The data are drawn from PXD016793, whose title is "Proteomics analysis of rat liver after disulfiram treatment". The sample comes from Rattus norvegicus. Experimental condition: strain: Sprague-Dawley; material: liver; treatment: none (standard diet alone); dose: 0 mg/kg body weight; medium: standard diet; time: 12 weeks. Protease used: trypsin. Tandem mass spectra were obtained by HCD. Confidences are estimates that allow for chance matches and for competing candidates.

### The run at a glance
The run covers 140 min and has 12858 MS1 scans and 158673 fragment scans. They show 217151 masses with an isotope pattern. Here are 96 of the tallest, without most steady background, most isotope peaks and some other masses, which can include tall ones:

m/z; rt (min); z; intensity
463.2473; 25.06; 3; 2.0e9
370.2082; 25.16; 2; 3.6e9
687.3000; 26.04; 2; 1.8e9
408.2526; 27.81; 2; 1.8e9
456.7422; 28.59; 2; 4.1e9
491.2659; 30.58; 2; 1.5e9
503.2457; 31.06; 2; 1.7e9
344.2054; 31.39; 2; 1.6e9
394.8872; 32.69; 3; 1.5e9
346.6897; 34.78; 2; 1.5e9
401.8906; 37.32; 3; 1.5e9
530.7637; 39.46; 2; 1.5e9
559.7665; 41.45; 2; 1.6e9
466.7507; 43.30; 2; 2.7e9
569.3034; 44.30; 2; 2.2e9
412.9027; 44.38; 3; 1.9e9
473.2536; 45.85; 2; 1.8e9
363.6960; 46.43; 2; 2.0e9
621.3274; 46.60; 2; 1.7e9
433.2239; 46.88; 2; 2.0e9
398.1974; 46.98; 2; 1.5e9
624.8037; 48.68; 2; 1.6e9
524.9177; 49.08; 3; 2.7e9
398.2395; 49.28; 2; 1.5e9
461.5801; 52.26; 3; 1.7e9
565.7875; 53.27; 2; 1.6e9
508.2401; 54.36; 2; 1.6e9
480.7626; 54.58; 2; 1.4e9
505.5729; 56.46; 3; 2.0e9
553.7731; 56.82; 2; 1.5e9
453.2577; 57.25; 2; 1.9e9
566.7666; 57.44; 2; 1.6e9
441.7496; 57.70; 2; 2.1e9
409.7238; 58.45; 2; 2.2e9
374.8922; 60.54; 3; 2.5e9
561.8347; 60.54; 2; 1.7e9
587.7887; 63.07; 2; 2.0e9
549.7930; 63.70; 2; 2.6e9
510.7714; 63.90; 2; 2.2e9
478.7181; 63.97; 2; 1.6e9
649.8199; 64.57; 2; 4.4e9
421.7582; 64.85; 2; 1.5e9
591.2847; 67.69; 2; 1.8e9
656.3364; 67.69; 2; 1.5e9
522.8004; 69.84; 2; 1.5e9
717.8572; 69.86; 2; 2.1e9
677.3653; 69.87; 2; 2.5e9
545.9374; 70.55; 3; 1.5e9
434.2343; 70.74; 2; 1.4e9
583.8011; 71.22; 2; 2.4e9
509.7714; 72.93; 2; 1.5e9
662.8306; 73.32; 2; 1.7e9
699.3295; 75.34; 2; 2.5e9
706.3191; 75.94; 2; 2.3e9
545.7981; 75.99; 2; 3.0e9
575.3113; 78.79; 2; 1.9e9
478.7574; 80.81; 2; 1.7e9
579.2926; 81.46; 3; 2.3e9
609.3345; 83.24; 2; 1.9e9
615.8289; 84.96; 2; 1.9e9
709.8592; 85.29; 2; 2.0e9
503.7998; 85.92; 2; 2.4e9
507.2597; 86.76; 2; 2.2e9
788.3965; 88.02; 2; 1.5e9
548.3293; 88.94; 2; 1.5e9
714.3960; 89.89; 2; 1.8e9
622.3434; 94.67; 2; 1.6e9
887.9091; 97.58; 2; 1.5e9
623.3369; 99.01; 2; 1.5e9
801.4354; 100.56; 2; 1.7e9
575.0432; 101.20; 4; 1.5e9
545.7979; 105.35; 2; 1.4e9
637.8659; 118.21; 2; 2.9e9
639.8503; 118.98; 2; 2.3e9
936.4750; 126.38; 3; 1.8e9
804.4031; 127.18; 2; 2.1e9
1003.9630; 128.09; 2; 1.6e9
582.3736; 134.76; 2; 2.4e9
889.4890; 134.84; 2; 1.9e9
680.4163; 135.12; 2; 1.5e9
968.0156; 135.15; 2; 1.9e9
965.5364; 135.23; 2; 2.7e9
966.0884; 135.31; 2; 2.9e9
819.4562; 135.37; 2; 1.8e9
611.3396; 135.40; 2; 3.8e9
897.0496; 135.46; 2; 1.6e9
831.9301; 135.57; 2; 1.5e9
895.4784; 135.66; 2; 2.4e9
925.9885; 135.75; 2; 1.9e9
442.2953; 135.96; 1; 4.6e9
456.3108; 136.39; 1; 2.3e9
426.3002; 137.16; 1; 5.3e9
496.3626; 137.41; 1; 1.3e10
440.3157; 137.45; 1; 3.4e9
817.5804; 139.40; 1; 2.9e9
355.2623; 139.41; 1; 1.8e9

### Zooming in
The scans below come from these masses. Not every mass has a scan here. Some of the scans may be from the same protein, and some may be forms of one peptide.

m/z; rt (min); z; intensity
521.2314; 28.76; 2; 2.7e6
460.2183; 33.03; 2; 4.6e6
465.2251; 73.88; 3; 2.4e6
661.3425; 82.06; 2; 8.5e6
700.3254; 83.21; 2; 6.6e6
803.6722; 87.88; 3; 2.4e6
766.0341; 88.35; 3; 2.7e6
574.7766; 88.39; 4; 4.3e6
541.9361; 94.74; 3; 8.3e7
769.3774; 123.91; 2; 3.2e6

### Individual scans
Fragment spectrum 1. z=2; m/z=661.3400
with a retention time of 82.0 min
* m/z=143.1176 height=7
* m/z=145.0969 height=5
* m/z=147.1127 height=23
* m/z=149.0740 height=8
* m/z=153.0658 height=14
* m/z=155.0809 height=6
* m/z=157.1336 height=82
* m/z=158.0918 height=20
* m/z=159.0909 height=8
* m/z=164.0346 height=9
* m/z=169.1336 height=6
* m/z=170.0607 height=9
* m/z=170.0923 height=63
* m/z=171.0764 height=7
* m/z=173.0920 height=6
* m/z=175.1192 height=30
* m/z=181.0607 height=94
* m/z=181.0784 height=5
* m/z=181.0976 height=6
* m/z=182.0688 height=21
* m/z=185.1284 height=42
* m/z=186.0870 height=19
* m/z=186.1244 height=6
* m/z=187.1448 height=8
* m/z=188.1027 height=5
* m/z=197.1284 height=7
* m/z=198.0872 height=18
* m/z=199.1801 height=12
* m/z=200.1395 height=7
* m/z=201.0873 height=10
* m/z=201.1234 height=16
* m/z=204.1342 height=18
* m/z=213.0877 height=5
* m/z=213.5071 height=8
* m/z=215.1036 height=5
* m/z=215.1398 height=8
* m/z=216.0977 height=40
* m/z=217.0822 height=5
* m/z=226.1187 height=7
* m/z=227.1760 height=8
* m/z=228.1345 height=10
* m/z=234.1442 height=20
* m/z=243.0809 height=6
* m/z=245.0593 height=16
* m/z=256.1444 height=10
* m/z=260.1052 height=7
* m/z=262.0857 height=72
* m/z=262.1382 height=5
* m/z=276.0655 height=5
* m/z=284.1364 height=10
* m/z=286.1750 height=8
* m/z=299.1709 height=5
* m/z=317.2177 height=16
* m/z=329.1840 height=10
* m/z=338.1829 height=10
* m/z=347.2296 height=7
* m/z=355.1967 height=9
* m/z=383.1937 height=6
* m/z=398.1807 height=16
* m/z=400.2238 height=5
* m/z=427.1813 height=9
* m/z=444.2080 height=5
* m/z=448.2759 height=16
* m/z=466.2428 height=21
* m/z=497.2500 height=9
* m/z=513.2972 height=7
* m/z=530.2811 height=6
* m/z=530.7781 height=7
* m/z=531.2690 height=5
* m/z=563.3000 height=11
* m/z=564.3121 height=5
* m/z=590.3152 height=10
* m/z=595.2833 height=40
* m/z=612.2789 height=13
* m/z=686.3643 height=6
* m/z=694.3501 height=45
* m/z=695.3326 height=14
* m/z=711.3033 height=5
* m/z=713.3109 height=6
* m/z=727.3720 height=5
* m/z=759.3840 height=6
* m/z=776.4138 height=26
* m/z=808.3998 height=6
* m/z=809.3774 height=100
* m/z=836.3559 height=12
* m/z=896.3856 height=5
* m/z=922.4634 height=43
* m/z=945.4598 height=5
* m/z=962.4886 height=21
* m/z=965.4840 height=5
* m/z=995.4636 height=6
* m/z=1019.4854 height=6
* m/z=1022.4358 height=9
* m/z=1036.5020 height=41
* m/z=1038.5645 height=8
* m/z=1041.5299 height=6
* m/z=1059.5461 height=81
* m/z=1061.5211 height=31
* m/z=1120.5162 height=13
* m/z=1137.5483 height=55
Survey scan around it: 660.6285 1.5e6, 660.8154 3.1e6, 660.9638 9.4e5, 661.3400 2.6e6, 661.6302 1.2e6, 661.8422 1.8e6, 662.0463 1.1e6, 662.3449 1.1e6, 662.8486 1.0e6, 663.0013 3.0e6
Candidate: AITNLDVEQYR (prob. 0.99)
Fragment annotation: y6 (809.3774), a2 (157.1336), y9 (1137.5483), y5 (694.3501), y7 (922.4634), b2 (185.1284), y8 (1036.5020), y4 (595.2833), y1 (175.1192), y3 (466.2428), y1-NH3 (158.0918), y9-NH3 (1120.5162), y2 (338.1829), internal ITN (329.1840), b3 (286.1750), b5 (513.2972), b4-NH3 (383.1937), y8-NH3 (1019.4854), internal TNLD (444.2080), b4 (400.2238)

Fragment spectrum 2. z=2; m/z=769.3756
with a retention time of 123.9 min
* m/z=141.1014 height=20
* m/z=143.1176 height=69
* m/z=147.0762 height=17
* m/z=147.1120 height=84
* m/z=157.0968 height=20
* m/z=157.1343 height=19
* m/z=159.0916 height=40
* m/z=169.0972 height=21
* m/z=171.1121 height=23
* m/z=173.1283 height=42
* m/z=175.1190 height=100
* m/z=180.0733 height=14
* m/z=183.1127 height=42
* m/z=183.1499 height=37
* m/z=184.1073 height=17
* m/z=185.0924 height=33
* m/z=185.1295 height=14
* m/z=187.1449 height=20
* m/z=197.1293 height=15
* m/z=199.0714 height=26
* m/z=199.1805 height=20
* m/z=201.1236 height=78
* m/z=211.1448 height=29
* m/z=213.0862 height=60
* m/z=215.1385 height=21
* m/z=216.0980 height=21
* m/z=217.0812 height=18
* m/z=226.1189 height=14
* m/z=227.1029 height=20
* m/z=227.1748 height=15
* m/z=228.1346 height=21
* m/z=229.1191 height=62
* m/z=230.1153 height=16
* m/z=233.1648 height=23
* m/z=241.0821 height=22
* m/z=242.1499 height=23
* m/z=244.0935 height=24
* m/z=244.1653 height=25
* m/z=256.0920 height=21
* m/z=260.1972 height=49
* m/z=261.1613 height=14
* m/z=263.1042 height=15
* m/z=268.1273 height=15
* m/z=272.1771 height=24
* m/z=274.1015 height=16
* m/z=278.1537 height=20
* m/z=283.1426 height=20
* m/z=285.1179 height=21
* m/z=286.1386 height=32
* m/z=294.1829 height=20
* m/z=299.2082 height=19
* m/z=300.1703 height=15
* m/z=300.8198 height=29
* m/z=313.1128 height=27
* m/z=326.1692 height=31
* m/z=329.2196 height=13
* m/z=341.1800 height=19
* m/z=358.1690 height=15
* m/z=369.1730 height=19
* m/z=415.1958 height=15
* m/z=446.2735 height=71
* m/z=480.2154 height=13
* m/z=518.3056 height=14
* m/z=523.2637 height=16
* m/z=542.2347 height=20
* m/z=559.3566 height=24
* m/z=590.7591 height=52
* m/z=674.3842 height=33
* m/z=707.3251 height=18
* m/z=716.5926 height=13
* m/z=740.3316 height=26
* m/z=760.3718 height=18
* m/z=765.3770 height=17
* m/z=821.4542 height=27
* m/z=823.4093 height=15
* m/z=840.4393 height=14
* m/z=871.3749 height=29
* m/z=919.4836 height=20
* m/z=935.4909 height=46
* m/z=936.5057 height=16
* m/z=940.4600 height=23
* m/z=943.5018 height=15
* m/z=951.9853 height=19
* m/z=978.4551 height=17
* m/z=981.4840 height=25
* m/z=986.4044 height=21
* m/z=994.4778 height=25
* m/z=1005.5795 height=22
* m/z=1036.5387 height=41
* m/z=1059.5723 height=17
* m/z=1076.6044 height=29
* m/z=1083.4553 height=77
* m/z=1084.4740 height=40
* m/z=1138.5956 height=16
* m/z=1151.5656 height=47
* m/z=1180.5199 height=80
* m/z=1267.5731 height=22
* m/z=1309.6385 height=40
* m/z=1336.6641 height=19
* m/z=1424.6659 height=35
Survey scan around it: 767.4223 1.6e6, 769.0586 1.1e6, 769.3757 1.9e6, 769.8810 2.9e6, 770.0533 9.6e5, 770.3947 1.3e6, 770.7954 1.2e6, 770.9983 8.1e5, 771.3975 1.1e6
Candidate: LDGTDTNFDIWIK (prob. 0.90)
Fragment annotation: y1 (147.1120), a2 (201.1236), y3 (446.2735), b2 (229.1191), y2 (260.1972), y9 (1151.5656), y7 (935.4909), y8 (1036.5387), y11 (1309.6385), imm W (159.0916), y12 (1424.6659), y5 (674.3842), b3 (286.1386), y6 (821.4542), y4 (559.3566), internal DGT-H2O (256.0920), b4-H2O (369.1730), p-H2O^2+ (760.3718), internal DGT (274.1015), internal DIW (415.1958), b3-H2O (268.1273)

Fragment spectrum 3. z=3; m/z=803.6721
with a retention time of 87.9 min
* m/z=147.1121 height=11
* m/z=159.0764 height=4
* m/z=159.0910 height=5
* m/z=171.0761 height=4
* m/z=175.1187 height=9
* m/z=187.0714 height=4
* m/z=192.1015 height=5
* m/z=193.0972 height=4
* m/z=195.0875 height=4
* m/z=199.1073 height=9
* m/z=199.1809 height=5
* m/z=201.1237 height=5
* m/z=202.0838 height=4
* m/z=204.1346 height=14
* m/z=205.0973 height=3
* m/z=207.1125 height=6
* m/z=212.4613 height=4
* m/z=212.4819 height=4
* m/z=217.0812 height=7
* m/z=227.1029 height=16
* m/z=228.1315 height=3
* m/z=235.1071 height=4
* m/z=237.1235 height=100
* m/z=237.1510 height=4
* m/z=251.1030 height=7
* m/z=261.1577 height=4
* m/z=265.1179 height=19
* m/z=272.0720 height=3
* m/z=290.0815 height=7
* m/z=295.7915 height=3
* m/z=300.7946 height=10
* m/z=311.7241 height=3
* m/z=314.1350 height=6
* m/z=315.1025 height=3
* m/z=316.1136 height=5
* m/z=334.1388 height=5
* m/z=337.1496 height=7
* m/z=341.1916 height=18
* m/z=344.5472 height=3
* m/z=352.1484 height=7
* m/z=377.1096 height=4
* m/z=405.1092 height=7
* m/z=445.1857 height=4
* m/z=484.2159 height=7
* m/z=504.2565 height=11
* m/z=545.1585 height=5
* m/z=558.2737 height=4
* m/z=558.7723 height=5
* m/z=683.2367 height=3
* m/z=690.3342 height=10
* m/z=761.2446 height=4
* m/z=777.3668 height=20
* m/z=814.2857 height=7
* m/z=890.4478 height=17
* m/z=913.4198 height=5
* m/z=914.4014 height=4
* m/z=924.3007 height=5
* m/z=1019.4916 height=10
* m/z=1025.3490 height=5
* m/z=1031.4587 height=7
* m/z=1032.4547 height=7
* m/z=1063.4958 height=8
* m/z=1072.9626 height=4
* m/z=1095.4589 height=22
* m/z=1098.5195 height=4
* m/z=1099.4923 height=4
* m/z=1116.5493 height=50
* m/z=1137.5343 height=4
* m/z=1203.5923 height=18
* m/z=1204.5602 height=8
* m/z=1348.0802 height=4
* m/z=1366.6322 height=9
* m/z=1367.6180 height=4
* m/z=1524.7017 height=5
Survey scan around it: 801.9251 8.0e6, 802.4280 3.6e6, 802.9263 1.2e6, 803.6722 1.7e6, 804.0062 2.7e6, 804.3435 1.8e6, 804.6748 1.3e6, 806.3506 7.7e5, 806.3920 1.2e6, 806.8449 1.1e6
Candidate: TYSEC(+57.02)EDGTYSPEISWYHGK (prob. 0.99)
Fragment annotation: a2 (237.1235), y9 (1116.5493), y6 (777.3668), b2 (265.1179), y10 (1203.5923), y3 (341.1916), y7 (890.4478), internal PE (227.1029), y2 (204.1346), y4 (504.2565), y1 (147.1121), y5 (690.3342), y8 (1019.4916), internal PE-CO (199.1073), y11 (1366.6322), internal C(+57.02)ED (405.1092), internal SE (217.0812), internal YS (251.1030), internal EC(+57.02) (290.0815), b3 (352.1484), internal SPE (314.1350), b8-H2O (924.3007), y13 (1524.7017), b9-H2O (1025.3490), imm W (159.0910), internal IS (201.1237), y9^2+ (558.7723), b3-H2O (334.1388), internal HG (195.0875), y9-H2O (1098.5195), internal SEC(+57.02) (377.1096), internal GT (159.0764)

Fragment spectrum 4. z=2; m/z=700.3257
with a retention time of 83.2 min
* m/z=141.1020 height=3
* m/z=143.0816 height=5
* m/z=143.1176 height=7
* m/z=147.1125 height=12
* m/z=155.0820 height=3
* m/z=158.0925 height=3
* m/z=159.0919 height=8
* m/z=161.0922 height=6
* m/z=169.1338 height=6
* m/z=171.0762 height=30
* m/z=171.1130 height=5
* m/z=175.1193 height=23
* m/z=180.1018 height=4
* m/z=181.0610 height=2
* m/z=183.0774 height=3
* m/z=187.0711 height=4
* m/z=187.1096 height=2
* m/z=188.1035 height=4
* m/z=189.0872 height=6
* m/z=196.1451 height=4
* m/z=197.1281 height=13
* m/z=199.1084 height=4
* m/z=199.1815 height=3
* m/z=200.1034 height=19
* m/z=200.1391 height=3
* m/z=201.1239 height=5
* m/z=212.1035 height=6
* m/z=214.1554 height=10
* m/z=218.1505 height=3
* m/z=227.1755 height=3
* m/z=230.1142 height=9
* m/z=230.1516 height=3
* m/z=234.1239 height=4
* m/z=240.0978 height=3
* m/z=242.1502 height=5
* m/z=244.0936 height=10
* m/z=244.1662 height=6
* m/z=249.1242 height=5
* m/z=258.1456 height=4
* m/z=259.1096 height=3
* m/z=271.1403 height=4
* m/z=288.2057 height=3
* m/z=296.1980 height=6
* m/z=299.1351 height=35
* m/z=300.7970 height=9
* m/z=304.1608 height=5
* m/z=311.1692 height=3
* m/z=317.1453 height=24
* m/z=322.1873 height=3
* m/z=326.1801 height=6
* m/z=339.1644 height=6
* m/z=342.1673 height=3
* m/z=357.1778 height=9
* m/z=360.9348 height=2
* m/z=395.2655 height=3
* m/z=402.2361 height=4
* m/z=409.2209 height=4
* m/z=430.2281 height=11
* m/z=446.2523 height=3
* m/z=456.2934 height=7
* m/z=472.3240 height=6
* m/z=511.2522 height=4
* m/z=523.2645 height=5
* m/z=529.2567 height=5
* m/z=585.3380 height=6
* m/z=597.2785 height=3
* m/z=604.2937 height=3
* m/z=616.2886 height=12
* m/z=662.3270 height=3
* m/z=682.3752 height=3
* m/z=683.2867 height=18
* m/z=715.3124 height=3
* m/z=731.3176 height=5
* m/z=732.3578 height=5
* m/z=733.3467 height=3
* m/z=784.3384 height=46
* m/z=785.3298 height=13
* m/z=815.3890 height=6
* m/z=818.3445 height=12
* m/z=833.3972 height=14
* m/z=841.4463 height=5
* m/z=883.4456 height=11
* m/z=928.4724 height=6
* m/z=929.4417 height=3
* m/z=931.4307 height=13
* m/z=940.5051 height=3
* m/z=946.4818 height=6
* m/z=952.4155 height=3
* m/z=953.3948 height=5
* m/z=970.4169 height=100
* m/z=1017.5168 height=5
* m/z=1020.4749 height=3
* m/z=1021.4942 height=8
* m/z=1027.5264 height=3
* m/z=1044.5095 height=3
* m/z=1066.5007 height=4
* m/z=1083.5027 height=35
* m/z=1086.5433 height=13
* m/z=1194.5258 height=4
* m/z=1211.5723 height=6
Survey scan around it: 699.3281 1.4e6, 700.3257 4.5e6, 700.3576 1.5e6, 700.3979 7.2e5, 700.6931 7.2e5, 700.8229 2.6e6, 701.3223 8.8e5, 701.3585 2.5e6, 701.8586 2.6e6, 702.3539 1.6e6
Candidate: STQIWTC(+57.02)NSFR (prob. 0.99)
Fragment annotation: y7 (970.4169), y6 (784.3384), y8 (1083.5027), b3-H2O (299.1351), b2-H2O (171.0762), b3 (317.1453), y1 (175.1193), y5 (683.2867), b4 (430.2281), internal QI-CO (214.1554), internal TQ (230.1142), imm W (159.0919), y9 (1211.5723), a2 (161.0922), b2 (189.0872), internal TQ-H2O (212.1035), internal QI (242.1502), y4 (523.2645), y7-NH3 (953.3948), y3 (409.2209), y9-NH3 (1194.5258), a4 (402.2361), y9-H2O^2+ (597.2785), y2 (322.1873), y7-H2O (952.4155), y1-NH3 (158.0925)
Probably co-isolated: VPVVTQGSDAQALTQDDGVAK (3+), giving y1 (147.1125), b2 (197.1281), y2 (218.1505), b3 (296.1980), b4 (395.2655), y6 (604.2937), y8 (833.3972), b9 (883.4456), y9 (946.4818), y10 (1017.5168)

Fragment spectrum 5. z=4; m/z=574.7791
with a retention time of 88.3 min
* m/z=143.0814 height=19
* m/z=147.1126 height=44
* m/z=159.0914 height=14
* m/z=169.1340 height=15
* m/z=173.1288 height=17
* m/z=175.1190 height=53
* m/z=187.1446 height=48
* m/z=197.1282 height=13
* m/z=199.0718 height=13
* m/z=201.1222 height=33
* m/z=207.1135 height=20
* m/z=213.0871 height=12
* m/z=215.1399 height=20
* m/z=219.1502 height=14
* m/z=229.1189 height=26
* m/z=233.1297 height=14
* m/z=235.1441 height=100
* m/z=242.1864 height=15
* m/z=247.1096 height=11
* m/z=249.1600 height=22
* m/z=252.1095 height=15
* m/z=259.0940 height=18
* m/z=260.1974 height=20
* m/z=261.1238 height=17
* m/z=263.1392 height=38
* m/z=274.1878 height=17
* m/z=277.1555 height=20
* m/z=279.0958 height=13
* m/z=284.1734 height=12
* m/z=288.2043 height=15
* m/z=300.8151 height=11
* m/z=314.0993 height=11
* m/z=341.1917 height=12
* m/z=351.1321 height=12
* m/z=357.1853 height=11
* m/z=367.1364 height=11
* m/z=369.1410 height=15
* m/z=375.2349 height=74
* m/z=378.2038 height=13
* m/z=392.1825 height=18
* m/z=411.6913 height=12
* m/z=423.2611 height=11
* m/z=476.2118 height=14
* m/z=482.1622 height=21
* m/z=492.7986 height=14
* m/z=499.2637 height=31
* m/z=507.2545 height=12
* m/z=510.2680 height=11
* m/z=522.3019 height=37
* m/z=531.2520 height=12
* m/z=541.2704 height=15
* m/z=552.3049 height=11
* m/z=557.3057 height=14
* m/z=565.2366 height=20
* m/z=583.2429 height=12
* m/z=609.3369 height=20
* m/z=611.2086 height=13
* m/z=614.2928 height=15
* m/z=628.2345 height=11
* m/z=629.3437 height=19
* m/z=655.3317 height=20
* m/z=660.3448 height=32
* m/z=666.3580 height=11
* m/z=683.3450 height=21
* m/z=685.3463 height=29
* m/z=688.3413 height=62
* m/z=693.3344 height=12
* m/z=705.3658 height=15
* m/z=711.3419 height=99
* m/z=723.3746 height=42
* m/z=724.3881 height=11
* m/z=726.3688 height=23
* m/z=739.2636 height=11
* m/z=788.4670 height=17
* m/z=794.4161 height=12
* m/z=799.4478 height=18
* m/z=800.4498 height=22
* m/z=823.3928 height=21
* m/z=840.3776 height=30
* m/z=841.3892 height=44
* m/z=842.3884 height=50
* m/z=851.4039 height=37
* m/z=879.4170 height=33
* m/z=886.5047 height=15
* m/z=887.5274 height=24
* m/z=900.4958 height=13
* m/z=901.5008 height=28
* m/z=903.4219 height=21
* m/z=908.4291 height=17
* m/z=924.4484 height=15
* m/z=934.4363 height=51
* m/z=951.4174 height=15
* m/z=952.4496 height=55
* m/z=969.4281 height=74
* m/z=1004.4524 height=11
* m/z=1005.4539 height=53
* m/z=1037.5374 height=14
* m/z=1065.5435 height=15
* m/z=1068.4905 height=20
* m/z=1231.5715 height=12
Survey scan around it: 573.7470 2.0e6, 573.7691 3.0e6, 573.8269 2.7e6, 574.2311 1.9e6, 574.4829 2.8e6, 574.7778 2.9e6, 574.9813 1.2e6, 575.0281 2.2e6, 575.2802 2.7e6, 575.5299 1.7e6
Candidate: AERPSFYTIYVEEPDSAGHK (prob. 0.99)
Fragment annotation: y7 (711.3419), y9 (969.4281), b6 (688.3413), b8 (952.4496), b8-H2O (934.4363), y1 (147.1126), b7 (851.4039), a6 (660.3448), y5 (499.2637), y8 (840.3776), y10 (1068.4905), internal PDSAGH (565.2366), b11-H2O^2+ (655.3317), internal YVE (392.1825), b5 (541.2704), b9 (1065.5435), y6 (614.2928), y9-H2O (951.4174), y9-H2O^2+ (476.2118), a9 (1037.5374), internal YTI (378.2038), y8-H2O^2+ (411.6913), y2 (284.1734), y3 (341.1917), y7-H2O (693.3344), y11 (1231.5715), b3 (357.1853)

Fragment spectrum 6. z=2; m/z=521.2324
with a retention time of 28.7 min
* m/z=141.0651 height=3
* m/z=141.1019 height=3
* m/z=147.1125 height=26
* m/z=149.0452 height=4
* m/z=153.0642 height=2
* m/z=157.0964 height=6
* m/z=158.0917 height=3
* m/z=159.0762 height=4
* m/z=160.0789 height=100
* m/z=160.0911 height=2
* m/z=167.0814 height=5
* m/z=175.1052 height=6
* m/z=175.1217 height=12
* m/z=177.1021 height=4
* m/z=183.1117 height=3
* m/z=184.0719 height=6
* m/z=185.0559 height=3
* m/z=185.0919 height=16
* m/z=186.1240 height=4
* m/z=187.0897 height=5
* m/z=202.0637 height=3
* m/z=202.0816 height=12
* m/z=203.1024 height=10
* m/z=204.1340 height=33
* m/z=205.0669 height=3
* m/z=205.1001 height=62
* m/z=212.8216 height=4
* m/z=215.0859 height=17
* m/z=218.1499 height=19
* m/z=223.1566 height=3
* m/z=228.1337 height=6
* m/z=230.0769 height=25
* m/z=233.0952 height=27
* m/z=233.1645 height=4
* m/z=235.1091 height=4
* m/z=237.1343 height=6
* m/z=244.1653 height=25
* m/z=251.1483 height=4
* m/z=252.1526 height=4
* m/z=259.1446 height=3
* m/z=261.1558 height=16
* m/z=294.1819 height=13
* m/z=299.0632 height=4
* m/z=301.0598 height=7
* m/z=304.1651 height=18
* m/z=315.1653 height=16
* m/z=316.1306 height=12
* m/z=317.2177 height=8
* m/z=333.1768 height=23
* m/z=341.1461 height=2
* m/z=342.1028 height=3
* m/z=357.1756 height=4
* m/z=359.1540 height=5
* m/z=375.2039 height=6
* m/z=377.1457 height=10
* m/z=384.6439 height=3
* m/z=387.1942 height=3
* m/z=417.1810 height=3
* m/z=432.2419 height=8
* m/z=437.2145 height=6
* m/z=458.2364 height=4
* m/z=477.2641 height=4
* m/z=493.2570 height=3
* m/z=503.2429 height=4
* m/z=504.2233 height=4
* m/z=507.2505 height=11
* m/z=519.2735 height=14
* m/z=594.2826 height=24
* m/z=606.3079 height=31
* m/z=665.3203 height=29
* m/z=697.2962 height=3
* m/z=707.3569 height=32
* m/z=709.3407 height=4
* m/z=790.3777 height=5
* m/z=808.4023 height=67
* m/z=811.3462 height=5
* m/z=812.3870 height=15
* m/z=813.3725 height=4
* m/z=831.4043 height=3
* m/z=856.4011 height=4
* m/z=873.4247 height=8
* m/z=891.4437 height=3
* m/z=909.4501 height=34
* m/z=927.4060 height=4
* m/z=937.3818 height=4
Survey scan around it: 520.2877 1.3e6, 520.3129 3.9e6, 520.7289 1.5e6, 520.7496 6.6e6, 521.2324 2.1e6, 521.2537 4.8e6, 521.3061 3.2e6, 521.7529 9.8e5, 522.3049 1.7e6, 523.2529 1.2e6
Candidate: NDFASGTSSR (prob. 0.90)
Fragment annotation: y7 (665.3203), b2 (230.0769), y6 (594.2826), y8 (812.3870), a2 (202.0816), y5 (507.2505), b3 (377.1457), y9 (927.4060), y1-NH3 (158.0917)
Probably co-isolated: MTTTSSVEGK (2+), giving y1 (147.1125), y2 (204.1340), b2 (233.0952), y3 (333.1768), y4 (432.2419), y5 (519.2735), y6 (606.3079), y7 (707.3569), y8 (808.4023), y9 (909.4501)

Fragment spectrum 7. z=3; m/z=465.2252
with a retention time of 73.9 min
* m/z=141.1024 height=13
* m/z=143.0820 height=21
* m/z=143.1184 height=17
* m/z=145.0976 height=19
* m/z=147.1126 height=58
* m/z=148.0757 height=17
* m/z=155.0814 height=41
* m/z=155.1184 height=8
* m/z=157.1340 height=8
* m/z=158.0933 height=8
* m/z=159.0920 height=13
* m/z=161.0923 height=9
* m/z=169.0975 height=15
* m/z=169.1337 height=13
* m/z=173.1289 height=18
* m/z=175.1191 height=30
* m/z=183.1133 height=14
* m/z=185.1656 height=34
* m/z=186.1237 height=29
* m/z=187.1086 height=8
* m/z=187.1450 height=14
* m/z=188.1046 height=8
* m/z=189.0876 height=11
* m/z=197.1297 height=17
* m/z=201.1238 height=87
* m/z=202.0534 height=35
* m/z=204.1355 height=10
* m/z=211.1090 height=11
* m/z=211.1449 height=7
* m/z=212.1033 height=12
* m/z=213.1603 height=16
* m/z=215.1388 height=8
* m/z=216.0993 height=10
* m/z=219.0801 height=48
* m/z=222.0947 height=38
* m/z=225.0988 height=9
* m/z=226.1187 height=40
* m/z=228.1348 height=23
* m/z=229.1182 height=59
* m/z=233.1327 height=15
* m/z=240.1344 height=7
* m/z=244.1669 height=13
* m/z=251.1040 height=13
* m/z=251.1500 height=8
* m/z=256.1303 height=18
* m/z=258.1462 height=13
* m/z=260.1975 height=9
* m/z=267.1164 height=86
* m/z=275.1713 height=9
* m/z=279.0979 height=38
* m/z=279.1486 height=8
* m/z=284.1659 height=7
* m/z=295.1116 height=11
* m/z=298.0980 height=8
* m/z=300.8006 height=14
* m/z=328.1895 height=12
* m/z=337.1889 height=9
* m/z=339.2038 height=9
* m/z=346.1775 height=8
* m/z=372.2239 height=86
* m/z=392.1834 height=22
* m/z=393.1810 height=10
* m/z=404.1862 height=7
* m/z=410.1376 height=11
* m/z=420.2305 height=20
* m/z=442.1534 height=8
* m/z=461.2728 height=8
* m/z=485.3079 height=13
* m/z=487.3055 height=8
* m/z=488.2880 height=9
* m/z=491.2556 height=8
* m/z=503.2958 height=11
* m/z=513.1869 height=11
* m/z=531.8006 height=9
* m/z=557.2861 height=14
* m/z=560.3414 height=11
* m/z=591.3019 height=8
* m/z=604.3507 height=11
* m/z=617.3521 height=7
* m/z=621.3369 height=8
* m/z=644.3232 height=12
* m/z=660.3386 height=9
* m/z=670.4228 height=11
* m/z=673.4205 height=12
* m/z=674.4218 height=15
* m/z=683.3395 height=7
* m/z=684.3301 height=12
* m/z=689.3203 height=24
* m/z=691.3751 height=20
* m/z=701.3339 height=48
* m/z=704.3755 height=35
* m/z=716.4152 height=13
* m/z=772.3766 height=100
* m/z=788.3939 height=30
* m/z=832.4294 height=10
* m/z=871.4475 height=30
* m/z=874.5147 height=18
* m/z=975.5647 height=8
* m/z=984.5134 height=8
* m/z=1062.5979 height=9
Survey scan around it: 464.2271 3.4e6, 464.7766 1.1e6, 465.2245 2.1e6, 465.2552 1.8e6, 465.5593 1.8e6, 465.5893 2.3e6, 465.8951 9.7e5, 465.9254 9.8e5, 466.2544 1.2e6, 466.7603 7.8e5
Candidate: MYDLVAGSHC(+57.02)LK (prob. 0.99)
Fragment annotation: y7 (772.3766), a2 (267.1164), y1 (147.1126), y6 (701.3339), y8 (871.4475), internal VAG (228.1348), internal YDL (392.1834), y3 (420.2305), y4 (557.2861), internal DLV (328.1895), y5 (644.3232), b3 (410.1376), b2 (295.1116), internal AGS (216.0993), y2 (260.1975), internal GSHC(+57.02) (442.1534), y4^2+ (279.1486)

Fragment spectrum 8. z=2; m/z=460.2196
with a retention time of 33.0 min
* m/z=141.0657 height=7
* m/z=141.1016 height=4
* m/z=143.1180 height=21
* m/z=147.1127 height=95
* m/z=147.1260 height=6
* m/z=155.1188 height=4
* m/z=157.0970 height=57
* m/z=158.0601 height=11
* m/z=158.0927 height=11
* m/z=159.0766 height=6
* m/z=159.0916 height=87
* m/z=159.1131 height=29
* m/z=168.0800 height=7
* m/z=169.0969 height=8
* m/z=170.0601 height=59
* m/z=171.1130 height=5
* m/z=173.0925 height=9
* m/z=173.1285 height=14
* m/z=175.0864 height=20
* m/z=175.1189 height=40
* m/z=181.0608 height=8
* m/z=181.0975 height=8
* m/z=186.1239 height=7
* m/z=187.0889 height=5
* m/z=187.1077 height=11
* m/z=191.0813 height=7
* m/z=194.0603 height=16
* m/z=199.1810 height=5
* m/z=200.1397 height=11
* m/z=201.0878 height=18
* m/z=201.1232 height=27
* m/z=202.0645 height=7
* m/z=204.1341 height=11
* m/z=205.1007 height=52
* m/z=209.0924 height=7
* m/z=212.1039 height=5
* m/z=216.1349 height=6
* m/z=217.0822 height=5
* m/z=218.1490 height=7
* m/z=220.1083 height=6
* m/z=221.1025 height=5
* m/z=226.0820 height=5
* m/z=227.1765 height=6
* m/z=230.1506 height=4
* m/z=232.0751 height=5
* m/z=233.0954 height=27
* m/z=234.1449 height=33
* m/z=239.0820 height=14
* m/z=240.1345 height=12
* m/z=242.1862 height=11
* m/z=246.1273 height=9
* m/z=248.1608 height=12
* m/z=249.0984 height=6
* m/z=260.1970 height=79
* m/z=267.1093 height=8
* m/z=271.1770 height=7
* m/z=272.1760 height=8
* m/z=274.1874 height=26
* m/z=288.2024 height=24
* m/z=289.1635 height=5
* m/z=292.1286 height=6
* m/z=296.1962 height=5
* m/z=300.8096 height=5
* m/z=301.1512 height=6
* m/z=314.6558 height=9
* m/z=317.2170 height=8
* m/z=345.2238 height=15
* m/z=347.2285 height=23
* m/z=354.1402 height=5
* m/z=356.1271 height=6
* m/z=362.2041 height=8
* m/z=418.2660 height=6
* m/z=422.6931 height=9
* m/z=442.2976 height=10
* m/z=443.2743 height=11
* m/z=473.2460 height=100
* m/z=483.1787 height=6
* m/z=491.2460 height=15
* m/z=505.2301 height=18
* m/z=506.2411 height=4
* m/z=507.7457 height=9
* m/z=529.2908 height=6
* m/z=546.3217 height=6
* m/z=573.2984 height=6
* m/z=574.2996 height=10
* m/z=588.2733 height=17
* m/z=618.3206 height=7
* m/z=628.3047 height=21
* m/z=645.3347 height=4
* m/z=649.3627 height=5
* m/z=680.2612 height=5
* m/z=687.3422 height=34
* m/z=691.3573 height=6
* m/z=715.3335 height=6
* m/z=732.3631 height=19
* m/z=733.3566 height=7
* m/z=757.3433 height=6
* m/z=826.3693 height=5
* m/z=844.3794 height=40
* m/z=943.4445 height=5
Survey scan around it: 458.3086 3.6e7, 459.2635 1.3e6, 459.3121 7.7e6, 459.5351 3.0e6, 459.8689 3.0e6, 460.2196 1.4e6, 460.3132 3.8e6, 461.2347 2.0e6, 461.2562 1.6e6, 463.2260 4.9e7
Candidate: TMVDPNSR (prob. 0.60)
Fragment annotation: y4 (473.2460), a2 (205.1007), y1 (175.1189), y6 (687.3422), b2 (233.0954), y5 (588.2733), y1-NH3 (158.0927)

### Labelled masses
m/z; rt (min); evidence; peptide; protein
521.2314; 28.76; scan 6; NDFASGTSSR; Gpd2
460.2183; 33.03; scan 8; TMVDPNSR (uncertain); Parva, if the peptide is right
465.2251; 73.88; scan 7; MYDLVAGSHC(+57.02)LK; Gpd2
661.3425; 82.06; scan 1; AITNLDVEQYR; Gpd2
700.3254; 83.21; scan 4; STQIWTC(+57.02)NSFR; Enpp3
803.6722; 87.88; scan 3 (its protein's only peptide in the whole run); TYSEC(+57.02)EDGTYSPEISWYHGK; Ptdss1 (rests on one peptide)
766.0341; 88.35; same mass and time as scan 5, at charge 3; AERPSFYTIYVEEPDSAGHK; Enpp3
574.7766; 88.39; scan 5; AERPSFYTIYVEEPDSAGHK; Enpp3
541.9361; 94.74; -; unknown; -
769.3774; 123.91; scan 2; LDGTDTNFDIWIK; Sugt1

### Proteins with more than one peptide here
- Scans 1, 6 and 7: 3 peptides of Glycerol-3-phosphate dehydrogenase, mitochondrial (Gpd2, P35571). These scans cover residues 101-110, 125-135 and 179-190 of its 727 residues.
- Scans 4 and 5: 2 peptides of Ectonucleotide pyrophosphatase/phosphodiesterase family member 3 (Enpp3, P97675). These scans cover residues 93-103 and 312-331 of its 875 residues.